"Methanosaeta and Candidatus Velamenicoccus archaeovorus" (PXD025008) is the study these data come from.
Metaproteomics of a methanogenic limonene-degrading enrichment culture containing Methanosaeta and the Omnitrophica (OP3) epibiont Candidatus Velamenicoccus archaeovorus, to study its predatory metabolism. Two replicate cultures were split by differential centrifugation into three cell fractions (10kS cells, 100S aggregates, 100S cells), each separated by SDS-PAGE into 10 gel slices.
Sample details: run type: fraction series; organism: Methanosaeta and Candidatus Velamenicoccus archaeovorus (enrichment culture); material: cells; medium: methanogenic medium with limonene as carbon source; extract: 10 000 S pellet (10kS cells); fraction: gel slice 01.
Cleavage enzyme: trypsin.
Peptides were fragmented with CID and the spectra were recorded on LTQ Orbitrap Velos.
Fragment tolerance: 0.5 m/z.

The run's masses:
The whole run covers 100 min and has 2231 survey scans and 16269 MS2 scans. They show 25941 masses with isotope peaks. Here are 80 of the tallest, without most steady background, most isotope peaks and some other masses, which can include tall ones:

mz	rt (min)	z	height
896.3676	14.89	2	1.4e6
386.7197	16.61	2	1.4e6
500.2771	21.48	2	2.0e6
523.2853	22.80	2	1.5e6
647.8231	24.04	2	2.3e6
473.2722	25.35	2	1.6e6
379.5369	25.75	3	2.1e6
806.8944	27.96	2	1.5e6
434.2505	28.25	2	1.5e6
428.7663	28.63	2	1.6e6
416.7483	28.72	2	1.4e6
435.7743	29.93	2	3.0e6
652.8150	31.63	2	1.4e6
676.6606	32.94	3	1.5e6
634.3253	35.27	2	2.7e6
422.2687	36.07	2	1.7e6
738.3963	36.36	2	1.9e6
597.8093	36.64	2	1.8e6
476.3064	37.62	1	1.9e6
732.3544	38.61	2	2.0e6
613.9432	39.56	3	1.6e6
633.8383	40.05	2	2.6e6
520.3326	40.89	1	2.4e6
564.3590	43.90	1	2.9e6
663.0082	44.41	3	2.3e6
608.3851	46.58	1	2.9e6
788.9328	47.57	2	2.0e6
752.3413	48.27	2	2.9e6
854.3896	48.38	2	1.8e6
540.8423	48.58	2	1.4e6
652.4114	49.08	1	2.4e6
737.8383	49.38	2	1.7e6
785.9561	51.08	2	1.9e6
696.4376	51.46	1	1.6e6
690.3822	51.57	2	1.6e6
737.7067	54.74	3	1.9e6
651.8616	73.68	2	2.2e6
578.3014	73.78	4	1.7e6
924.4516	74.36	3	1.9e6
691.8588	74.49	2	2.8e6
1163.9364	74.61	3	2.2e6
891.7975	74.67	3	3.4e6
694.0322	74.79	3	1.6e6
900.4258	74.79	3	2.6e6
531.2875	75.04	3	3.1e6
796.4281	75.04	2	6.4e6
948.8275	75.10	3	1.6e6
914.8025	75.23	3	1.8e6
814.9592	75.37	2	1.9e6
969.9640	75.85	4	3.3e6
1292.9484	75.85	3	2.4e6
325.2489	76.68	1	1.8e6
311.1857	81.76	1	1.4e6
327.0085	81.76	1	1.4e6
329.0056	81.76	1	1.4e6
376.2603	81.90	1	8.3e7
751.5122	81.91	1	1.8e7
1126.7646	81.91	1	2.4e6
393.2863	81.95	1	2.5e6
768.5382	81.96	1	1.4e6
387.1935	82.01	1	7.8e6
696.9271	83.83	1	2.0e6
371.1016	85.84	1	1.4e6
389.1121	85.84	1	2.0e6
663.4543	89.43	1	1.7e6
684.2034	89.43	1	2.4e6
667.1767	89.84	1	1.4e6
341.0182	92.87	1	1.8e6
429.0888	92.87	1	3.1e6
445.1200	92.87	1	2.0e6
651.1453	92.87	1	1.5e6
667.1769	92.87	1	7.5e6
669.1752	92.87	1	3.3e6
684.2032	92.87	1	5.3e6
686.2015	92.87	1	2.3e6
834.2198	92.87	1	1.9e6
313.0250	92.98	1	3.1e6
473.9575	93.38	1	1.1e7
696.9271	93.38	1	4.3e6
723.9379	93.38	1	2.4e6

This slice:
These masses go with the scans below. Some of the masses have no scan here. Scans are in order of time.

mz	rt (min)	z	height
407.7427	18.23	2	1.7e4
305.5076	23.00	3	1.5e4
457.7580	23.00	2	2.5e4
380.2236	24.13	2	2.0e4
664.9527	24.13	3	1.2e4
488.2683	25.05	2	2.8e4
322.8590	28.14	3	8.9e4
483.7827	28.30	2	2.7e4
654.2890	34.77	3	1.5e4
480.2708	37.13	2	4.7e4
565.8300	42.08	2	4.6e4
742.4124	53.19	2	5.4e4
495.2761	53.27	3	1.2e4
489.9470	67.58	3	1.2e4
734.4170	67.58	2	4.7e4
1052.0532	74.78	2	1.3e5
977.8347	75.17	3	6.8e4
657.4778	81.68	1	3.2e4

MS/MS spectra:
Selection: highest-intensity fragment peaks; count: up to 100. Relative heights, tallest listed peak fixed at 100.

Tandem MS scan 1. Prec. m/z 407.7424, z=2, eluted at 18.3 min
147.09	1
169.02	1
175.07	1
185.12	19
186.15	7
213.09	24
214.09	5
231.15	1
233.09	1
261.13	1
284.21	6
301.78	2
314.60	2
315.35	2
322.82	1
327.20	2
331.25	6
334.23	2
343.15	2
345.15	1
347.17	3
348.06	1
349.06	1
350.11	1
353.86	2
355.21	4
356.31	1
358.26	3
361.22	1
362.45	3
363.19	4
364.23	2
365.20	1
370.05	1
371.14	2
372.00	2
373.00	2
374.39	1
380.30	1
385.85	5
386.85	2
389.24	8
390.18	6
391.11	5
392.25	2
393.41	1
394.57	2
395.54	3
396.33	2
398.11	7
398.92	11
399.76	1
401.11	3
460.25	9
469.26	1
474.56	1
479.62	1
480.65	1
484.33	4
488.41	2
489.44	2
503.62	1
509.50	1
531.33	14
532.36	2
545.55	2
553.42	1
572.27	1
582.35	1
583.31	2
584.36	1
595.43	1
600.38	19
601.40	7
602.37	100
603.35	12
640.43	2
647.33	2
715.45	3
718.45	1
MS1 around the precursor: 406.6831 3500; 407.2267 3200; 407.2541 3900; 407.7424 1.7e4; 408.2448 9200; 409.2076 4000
Best candidate: VLAAEGVR [99%]
Ion assignments: 185.12 (a2), 213.09 (b2), 284.21 (b3), 301.78 (y6++), 331.25 (y3), 355.21 (b4), 356.31 (b4 13C), 358.26 (y7++), 398.92 (prec-H2O++), 460.25 (y4), 484.33 (b5), 531.33 (y5), 532.36 (y5 13C), 602.37 (y6), 603.35 (y6 13C), 715.45 (y7)

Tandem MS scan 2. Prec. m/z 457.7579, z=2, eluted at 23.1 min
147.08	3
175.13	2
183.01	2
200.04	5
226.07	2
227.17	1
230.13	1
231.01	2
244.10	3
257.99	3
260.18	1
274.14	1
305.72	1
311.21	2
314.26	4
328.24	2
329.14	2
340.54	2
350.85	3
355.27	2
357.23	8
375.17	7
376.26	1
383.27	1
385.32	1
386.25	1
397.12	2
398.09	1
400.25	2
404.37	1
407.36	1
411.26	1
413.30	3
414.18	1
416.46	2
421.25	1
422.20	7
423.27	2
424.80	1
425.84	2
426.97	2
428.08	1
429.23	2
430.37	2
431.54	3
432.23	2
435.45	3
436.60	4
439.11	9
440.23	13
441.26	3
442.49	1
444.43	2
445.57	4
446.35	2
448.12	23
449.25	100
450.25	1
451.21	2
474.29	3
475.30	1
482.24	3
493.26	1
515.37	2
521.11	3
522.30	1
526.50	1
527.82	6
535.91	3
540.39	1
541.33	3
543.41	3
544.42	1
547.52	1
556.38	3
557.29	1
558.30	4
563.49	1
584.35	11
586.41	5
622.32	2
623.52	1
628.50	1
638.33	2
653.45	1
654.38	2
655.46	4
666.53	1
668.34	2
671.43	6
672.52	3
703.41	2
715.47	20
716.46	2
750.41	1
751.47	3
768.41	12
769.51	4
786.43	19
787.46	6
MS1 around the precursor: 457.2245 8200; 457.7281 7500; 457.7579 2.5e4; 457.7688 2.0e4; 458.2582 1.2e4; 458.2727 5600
Best candidate: KDQWPIK [99%]
Ion assignments: 147.08 (y1), 226.07 (b2-H2O), 244.10 (b2), 357.23 (y3), 449.25 (prec-H2O++), 541.33 (b4-NH3), 543.41 (y4), 544.42 (y4 13C), 558.30 (b4), 654.38 (y5-NH3), 655.46 (b5), 671.43 (y5), 672.52 (y5 13C), 751.47 (b6-NH3), 768.41 (b6), 786.43 (y6), 787.46 (y6 13C)

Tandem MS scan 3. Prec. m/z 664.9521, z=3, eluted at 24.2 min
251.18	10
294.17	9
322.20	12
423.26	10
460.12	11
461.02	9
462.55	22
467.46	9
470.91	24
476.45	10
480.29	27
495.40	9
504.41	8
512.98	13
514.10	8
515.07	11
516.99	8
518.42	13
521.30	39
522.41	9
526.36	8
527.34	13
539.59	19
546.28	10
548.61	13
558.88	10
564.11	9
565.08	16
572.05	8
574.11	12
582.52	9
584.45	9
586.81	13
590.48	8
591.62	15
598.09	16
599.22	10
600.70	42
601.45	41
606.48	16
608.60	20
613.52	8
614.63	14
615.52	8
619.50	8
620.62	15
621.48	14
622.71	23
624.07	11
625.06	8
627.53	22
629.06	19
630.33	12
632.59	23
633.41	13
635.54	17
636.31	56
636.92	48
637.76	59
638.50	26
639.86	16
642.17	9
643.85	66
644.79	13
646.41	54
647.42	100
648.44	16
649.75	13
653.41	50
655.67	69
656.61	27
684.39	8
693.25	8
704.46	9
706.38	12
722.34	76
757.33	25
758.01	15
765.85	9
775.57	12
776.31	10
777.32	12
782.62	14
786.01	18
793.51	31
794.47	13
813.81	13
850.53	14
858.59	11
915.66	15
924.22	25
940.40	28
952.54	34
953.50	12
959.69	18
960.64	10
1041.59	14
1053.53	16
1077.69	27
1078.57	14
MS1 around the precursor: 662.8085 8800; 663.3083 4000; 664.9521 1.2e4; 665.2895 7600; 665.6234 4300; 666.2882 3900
Best candidate: TMRDEYGVTM[+15.9949]AGGQGEM[+15.9949]K [99%]
Ion assignments: 294.17 (y2), 423.26 (y3), 470.91 (y9++), 480.29 (y4), 504.41 (b4), 521.30 (y10++), 527.34 (b9++), 600.70 (b10++), 636.31 (b11++), 722.34 (y7), 786.01 (b15++), 793.51 (y8), 794.47 (y8 13C), 850.53 (b16++), 924.22 (b17++), 940.40 (y9), 952.54 (b8), 953.50 (b8 13C), 1041.59 (y10), 1053.53 (b9)

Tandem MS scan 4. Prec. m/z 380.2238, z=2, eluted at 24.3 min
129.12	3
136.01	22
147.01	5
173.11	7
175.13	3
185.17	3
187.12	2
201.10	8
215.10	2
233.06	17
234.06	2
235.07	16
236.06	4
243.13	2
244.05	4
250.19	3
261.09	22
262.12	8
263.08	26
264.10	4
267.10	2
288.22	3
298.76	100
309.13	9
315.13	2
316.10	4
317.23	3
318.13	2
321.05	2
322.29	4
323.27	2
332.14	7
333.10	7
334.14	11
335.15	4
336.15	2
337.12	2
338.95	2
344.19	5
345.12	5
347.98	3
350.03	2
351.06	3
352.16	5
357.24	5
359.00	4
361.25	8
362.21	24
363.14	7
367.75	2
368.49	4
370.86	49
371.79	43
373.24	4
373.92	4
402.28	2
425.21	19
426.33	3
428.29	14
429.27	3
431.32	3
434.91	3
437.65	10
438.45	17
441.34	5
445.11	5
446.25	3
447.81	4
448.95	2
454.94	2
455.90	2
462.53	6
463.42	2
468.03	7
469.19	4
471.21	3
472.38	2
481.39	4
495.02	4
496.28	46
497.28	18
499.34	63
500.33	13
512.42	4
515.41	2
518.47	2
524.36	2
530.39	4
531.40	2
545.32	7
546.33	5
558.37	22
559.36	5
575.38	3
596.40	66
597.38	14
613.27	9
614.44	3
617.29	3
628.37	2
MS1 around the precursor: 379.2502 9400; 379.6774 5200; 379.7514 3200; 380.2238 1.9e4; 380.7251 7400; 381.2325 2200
Best candidate: YPAPALK [85%]; or something unlisted [15%]
Ion assignments: 233.06 (a2), 261.09 (b2), 298.76 (y6++), 332.14 (b3), 370.86 (prec-H2O++), 428.29 (y4), 499.34 (y5), 596.40 (y6), 597.38 (y6 13C), 613.27 (b6), 614.44 (b6 13C)

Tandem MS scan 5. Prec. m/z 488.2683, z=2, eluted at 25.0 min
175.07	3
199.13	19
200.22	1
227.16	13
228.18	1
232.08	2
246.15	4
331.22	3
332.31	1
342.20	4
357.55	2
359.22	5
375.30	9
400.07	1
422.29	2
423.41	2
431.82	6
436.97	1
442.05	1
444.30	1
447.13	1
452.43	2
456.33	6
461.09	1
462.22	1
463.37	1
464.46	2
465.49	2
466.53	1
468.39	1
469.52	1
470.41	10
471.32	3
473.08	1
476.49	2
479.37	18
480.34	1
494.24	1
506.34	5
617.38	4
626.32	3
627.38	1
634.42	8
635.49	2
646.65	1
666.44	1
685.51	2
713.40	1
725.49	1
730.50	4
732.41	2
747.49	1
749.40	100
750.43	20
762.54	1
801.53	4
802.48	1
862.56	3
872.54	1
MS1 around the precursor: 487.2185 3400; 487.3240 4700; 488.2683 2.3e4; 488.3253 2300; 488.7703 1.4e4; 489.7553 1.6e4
Best candidate: LIDQM[+15.9949]IAR [99%]
Ion assignments: 175.07 (y1), 199.13 (a2), 227.16 (b2), 246.15 (y2), 359.22 (y3), 375.30 (y6++), 431.82 (y7++), 470.41 (b4), 471.32 (b4 13C), 479.37 (prec-H2O++), 506.34 (y4), 634.42 (y5), 635.49 (y5 13C), 730.50 (b6), 732.41 (y6-NH3), 749.40 (y6), 750.43 (y6 13C), 801.53 (b7), 802.48 (b7 13C), 862.56 (y7)

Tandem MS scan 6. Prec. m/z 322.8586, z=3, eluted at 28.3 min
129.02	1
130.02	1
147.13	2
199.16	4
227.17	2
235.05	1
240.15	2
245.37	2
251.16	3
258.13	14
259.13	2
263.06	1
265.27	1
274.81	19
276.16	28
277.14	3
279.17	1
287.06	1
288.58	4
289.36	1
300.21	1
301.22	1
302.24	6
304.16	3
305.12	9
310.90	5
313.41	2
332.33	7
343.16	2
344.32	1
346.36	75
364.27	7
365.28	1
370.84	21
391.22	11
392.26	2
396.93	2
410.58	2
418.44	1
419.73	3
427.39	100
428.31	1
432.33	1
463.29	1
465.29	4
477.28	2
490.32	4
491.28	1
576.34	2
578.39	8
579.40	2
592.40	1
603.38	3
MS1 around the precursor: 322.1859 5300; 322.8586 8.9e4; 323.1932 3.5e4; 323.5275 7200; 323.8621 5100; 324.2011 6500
Best candidate: LIHLVDEK [99%]
Ion assignments: 199.16 (a2), 258.13 (y2-H2O), 276.16 (y2), 302.24 (y5++), 346.36 (b6++), 364.27 (b3), 365.28 (b3 13C), 370.84 (y6++), 391.22 (y3), 392.26 (y3 13C), 427.39 (y7++), 477.28 (b4), 490.32 (y4), 491.28 (y4 13C), 576.34 (b5), 603.38 (y5)

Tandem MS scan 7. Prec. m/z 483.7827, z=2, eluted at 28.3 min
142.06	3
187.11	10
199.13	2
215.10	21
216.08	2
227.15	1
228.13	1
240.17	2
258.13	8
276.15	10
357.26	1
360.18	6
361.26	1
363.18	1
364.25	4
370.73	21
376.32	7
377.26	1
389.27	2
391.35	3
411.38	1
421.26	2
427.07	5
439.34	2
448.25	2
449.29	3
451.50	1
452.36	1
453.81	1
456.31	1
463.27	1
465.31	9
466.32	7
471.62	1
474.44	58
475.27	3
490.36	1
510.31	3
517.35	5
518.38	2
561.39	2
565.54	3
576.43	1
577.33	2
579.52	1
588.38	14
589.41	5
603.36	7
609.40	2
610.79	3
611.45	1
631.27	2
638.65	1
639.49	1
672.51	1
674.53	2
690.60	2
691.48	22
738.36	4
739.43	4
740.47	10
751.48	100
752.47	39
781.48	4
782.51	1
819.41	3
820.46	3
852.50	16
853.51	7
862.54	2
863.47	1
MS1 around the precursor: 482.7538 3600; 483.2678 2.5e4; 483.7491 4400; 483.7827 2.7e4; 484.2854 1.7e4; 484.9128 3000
The same neutral mass as scan 6, at another charge and at about the same time. Shared peaks include that scan's b3, y2, y3, y5 and y6++.
Best candidate: LIHLVDEK [99%]
Ion assignments: 199.13 (a2), 258.13 (y2-H2O), 276.15 (y2), 364.25 (b3), 370.73 (y6++), 391.35 (y3), 474.44 (prec-H2O++), 603.36 (y5), 691.48 (b6), 740.47 (y6), 820.46 (b7)

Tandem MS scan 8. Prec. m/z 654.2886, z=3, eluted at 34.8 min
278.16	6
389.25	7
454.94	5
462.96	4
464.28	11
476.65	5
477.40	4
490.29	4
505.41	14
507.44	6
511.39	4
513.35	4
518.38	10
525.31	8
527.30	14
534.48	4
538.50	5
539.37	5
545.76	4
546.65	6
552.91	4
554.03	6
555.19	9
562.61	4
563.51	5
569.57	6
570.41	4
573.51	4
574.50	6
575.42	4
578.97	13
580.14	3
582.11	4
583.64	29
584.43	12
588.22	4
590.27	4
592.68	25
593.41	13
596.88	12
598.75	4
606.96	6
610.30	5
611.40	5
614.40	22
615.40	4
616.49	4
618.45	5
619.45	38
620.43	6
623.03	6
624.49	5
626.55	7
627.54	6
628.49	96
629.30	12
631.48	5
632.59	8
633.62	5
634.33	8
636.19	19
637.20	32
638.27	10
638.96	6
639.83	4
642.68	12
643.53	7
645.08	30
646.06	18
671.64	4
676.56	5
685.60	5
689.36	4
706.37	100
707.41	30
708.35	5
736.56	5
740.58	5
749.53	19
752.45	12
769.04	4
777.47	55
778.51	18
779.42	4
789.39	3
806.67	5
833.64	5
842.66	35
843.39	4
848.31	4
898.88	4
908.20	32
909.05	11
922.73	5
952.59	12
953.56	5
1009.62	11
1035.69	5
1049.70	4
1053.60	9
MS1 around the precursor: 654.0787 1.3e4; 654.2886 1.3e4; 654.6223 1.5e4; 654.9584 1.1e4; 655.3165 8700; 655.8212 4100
Compared with scan 3, this peptide measures about 31.99 Da lighter. Shared peaks include that scan's b8, b9 and b9++. Shifted by that mass, divided by the ion's charge: scan 3's b17++ to 908.20, y10 to 1009.62, y10++ to 505.41.
Best candidate: TMRDEYGVTMAGGQGEMK [99%]
Ion assignments: 278.16 (y2), 464.28 (y4), 505.41 (y10++), 518.38 (b9-H2O++), 527.30 (b9++), 555.19 (y11++), 583.64 (y12++), 619.45 (b11-H2O++), 628.49 (b11++), 706.37 (y7), 707.41 (y7 13C), 749.53 (b14++), 777.47 (y8), 778.51 (y8 13C), 842.66 (b16++), 908.20 (b17++), 952.59 (b8), 953.56 (b8 13C), 1009.62 (y10), 1053.60 (b9)

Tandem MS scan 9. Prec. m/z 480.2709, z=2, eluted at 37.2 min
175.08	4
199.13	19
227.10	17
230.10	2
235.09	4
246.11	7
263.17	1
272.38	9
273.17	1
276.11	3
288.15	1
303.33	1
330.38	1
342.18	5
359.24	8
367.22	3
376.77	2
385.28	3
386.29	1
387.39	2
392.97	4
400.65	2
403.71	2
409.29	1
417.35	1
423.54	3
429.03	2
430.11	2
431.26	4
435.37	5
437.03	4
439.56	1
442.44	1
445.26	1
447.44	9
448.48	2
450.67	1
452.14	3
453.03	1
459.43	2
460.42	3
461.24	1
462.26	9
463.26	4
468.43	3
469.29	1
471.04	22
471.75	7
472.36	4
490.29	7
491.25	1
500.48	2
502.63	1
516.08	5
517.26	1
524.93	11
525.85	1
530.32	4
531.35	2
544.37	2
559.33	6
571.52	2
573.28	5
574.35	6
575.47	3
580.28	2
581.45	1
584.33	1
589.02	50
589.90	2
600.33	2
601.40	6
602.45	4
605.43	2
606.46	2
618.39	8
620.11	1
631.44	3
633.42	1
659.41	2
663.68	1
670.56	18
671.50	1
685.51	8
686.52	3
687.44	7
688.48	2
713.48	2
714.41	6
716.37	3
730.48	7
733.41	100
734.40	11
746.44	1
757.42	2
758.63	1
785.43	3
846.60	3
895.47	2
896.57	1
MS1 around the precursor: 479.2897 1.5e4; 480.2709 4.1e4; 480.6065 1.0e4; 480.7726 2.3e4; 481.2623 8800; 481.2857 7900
Against scan 5, this peptide measures about 15.99 Da lighter. Recurring here: that scan's b2, y1, y2 and y3. Shifted by that mass: that scan's b6 to 714.41, b7 to 785.43, y4 to 490.29, y5 to 618.39, y6 to 733.41.
Best candidate: LIDQMIAR [99%]
Ion assignments: 175.08 (y1), 199.13 (a2), 227.10 (b2), 246.11 (y2), 359.24 (y3), 367.22 (y6++), 471.04 (prec-H2O++), 490.29 (y4), 491.25 (y4 13C), 573.28 (a5), 618.39 (y5), 714.41 (b6), 716.37 (y6-NH3), 733.41 (y6), 734.40 (y6 13C), 757.42 (a7), 785.43 (b7)

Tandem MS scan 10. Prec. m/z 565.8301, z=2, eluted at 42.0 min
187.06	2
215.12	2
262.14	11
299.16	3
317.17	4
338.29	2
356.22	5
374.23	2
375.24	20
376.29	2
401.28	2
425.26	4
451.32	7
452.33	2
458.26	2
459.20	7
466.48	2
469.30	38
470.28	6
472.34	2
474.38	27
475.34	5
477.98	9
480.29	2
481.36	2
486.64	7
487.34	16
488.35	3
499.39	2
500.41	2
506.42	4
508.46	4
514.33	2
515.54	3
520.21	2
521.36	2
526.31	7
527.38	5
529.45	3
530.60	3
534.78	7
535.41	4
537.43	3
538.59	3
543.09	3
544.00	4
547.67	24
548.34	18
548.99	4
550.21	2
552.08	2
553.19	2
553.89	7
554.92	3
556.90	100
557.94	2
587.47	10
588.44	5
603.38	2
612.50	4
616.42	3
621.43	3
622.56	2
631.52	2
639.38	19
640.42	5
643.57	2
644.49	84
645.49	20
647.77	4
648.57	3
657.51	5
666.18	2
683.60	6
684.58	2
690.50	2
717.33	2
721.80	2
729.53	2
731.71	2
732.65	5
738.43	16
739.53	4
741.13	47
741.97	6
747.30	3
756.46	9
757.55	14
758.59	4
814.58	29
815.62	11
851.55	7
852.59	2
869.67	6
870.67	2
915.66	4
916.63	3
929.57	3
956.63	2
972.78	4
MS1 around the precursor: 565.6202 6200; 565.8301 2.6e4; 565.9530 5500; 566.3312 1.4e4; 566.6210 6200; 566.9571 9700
Best candidate: TGGTGLGLVISR [99%]
Ion assignments: 262.14 (y2), 299.16 (b4-H2O), 317.17 (b4), 356.22 (b5-H2O), 374.23 (b5), 375.24 (y3), 376.29 (y3 13C), 469.30 (b6-H2O), 470.28 (b6-H2O 13C), 474.38 (y4), 475.34 (y4 13C), 477.98 (y10-H2O++), 487.34 (b6), 488.35 (b6 13C), 526.31 (b7-H2O), 556.90 (prec-H2O++), 587.47 (y5), 588.44 (y5 13C), 639.38 (b8-H2O), 640.42 (b8-H2O 13C), 644.49 (y6), 645.49 (y6 13C), 657.51 (b8), 738.43 (b9-H2O), 756.46 (b9), 757.55 (y7), 758.59 (y7 13C), 814.58 (y8), 815.62 (y8 13C), 851.55 (b10-H2O), 852.59 (b10-H2O 13C), 915.66 (y9), 916.63 (y9 13C), 956.63 (b11)

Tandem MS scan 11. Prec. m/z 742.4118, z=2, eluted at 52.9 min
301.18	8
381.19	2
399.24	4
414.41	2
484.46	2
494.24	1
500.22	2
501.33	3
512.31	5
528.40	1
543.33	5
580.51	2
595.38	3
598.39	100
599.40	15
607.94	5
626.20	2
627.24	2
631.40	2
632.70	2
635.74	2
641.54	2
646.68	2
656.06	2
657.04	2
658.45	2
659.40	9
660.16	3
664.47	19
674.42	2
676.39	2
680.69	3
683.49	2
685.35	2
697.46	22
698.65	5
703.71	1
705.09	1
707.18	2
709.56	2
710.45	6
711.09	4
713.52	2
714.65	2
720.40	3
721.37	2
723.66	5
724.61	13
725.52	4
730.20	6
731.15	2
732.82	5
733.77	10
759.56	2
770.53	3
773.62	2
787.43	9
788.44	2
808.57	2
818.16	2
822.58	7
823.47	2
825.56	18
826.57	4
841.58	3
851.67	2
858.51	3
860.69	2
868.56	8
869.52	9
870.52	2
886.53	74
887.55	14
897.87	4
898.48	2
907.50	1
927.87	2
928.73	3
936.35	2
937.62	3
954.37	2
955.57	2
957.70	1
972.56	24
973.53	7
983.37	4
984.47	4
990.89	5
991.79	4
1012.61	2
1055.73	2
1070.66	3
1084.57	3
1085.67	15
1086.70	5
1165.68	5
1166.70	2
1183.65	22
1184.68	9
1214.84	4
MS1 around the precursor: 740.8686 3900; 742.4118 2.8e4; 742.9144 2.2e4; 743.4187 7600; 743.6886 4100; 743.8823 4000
Best candidate: GVLELM[+15.9949]QVPSIGPK [99%]
Ion assignments: 301.18 (y3), 399.24 (b4), 501.33 (y5), 512.31 (b5), 543.33 (y10++), 598.39 (y6), 599.40 (y6 13C), 631.40 (a6), 659.40 (b6), 664.47 (y12++), 697.46 (y7), 698.65 (y7 13C), 733.77 (prec-H2O++), 787.43 (b7), 788.44 (b7 13C), 808.57 (y8-NH3), 825.56 (y8), 826.57 (y8 13C), 858.51 (a8), 868.56 (b8-H2O), 869.52 (b8-NH3), 870.52 (b8-NH3 13C), 886.53 (b8), 887.55 (b8 13C), 972.56 (y9), 973.53 (y9 13C), 1070.66 (b10), 1085.67 (y10), 1086.70 (y10 13C), 1165.68 (b11-H2O), 1183.65 (b11), 1184.68 (b11 13C)

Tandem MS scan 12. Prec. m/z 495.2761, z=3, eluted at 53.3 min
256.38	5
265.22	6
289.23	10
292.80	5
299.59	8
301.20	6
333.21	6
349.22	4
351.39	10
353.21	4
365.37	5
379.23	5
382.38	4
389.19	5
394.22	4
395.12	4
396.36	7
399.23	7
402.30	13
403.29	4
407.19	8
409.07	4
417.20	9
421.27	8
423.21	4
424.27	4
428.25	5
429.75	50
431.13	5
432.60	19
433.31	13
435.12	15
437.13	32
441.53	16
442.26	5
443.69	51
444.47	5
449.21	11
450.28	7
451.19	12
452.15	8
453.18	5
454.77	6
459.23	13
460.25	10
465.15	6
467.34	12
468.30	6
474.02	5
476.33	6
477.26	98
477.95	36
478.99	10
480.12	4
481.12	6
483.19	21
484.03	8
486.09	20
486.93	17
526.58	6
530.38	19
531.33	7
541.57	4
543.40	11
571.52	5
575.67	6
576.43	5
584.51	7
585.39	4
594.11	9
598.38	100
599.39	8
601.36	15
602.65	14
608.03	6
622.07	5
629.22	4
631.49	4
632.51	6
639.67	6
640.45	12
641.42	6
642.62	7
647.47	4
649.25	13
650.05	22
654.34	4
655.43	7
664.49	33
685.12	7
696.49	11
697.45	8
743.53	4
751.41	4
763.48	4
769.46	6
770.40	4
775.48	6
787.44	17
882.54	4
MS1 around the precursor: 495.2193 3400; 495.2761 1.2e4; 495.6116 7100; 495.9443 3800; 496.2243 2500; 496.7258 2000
Same neutral mass as scan 11, in a different charge state and at about the same time. The peaks in common include scan 11's b4, b7, y3, y6, y10++ and y12++.
Best candidate: GVLELM[+15.9949]QVPSIGPK [90%]
Ion assignments: 301.20 (y3), 399.23 (b4), 443.69 (b8++), 477.95 (y9-H2O++), 543.40 (y10++), 598.38 (y6), 599.39 (y6 13C), 664.49 (y12++), 787.44 (b7)

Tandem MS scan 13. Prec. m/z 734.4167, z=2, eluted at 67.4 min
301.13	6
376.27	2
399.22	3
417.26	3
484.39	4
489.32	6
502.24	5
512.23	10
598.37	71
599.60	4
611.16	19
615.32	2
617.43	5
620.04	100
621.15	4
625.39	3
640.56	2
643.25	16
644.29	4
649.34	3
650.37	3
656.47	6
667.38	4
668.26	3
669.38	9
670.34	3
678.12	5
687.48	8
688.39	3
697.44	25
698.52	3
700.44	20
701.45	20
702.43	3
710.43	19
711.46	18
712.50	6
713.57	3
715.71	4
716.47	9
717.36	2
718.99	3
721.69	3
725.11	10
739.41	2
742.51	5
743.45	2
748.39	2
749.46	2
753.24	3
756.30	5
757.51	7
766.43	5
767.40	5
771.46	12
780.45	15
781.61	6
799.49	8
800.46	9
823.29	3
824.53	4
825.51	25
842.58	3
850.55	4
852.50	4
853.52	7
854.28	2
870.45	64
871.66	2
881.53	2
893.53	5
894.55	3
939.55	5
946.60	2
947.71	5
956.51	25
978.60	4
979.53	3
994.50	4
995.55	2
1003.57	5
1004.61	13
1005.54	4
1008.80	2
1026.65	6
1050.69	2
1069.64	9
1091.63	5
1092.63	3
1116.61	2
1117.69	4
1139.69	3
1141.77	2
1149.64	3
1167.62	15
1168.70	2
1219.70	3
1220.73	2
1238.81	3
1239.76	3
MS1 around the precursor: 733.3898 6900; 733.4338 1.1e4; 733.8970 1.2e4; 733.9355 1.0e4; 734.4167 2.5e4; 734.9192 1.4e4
Compared with scan 12, the neutral mass is about 15.99 Da lighter. Recurring here: scan 12's b4, y3 and y6. Moved by the same mass: that scan's b7 to 771.46.
Best candidate: GVLELMQVPSIGPK [99%]
Ion assignments: 301.13 (y3), 399.22 (b4), 512.23 (b5), 598.37 (y6), 615.32 (a6), 625.39 (b6-H2O), 643.25 (b6), 644.29 (b6 13C), 697.44 (y7), 698.52 (y7 13C), 771.46 (b7), 825.51 (y8), 852.50 (b8-H2O), 853.52 (b8-NH3), 870.45 (b8), 956.51 (y9), 1069.64 (y10), 1149.64 (b11-H2O), 1167.62 (b11), 1168.70 (b11 13C)

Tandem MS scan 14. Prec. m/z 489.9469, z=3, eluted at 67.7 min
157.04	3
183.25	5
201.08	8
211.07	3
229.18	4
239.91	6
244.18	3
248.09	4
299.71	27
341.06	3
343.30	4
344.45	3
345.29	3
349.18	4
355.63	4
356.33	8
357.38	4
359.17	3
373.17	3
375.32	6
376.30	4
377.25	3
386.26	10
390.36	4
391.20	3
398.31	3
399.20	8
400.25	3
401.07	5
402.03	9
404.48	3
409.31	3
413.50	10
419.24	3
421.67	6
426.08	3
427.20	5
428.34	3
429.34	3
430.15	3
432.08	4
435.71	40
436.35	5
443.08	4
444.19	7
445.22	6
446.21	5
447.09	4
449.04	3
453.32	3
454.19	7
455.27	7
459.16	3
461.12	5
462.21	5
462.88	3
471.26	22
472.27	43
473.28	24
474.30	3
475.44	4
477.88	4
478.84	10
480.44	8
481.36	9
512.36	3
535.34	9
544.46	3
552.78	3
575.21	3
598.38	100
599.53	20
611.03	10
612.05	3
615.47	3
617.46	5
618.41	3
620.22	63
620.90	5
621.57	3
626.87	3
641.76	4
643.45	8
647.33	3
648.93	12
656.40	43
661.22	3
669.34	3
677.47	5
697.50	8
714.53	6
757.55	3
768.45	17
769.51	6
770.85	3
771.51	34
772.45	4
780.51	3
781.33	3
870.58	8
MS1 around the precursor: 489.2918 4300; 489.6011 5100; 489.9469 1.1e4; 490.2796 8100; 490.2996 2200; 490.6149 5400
The same neutral mass as scan 13, in a different charge state and at about the same time. The peaks in common include that scan's b4, b5, b6, b7, b8, y6 and y7.
Best candidate: GVLELMQVPSIGPK [99%]
Ion assignments: 244.18 (y2), 299.71 (y6++), 386.26 (b7++), 399.20 (b4), 400.25 (b4 13C), 413.50 (y8++), 435.71 (b8++), 478.84 (y9++), 512.36 (b5), 535.34 (y10++), 598.38 (y6), 599.53 (y6 13C), 643.45 (b6), 656.40 (y12++), 697.50 (y7), 771.51 (b7), 772.45 (b7 13C), 870.58 (b8)

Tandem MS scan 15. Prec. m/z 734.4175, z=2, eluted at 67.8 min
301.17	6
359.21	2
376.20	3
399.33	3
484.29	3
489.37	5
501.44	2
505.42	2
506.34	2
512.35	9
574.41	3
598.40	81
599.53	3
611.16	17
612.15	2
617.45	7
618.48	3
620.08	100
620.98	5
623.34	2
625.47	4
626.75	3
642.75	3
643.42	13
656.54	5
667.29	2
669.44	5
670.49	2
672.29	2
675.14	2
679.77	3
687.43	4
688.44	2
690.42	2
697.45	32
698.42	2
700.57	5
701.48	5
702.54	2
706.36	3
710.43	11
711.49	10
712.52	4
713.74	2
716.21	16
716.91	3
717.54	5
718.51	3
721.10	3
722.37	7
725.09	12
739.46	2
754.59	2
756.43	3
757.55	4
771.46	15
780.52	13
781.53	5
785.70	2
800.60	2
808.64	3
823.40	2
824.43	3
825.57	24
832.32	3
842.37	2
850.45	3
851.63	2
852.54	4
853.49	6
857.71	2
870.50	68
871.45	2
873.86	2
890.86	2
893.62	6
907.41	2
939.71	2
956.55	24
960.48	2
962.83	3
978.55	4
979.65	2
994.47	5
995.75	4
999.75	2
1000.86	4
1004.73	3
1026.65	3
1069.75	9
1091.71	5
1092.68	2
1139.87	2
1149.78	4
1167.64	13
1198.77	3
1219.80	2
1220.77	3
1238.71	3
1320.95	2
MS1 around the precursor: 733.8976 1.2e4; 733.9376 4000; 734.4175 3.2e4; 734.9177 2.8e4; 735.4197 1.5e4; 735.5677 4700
The same neutral mass as scan 14, at another charge and at about the same time. Shared peaks include that scan's b4, b5, b6, b7, b8, y6 and y7.
Best candidate: GVLELMQVPSIGPK [99%]
Ion assignments: 301.17 (y3), 399.33 (b4), 501.44 (y5), 512.35 (b5), 598.40 (y6), 599.53 (y6 13C), 643.42 (b6), 697.45 (y7), 698.42 (y7 13C), 771.46 (b7), 825.57 (y8), 852.54 (b8-H2O), 853.49 (b8-NH3), 870.50 (b8), 871.45 (b8 13C), 956.55 (y9), 1026.65 (a10), 1069.75 (y10), 1167.64 (b11), 1198.77 (y11)

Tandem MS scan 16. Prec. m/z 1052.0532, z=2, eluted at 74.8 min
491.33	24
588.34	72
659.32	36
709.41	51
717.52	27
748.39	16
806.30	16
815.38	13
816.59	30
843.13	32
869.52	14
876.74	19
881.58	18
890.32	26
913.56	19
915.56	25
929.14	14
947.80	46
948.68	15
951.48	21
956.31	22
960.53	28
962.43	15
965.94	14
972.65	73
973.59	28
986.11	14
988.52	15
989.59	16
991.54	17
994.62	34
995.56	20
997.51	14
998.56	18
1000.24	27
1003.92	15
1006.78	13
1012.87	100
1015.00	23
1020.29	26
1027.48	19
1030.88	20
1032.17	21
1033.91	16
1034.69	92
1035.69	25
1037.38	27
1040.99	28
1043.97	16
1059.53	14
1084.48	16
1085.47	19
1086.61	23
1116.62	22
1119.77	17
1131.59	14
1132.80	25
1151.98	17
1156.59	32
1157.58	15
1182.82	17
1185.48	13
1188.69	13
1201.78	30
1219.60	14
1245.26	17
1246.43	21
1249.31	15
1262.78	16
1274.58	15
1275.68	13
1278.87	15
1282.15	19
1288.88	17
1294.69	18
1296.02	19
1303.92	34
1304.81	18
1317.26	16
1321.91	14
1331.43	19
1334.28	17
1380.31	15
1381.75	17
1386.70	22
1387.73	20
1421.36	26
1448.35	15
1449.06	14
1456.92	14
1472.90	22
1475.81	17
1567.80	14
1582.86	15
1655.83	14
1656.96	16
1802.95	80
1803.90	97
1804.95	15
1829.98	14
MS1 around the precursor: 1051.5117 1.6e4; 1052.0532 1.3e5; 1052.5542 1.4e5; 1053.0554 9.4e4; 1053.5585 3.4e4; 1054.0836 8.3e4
Best candidate: ALQDVEGSFALGVVSSLEPGK [90%]
Ion assignments: 717.52 (y7), 816.59 (y8), 915.56 (y9), 947.80 (b9), 948.68 (b9 13C), 972.65 (y10), 973.59 (y10 13C), 1131.59 (b11), 1156.59 (y12), 1157.58 (y12 13C), 1188.69 (b12), 1303.92 (y13), 1304.81 (y13 13C), 1386.70 (b14), 1387.73 (b14 13C), 1456.92 (b15-NH3), 1656.96 (b17-NH3), 1802.95 (b18), 1803.90 (b18 13C)

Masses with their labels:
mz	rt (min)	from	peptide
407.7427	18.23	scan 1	VLAAEGVR
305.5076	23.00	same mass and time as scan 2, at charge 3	KDQWPIK
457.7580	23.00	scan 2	KDQWPIK
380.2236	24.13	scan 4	YPAPALK
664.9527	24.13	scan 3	TMRDEYGVTM[+15.9949]AGGQGEM[+15.9949]K
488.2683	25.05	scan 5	LIDQM[+15.9949]IAR
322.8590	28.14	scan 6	LIHLVDEK
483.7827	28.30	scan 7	LIHLVDEK
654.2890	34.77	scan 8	TMRDEYGVTMAGGQGEMK
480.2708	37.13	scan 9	LIDQMIAR
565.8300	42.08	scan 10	TGGTGLGLVISR
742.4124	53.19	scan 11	GVLELM[+15.9949]QVPSIGPK
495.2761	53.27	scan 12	GVLELM[+15.9949]QVPSIGPK
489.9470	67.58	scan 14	GVLELMQVPSIGPK
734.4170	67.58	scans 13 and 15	GVLELMQVPSIGPK
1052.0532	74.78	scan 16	ALQDVEGSFALGVVSSLEPGK
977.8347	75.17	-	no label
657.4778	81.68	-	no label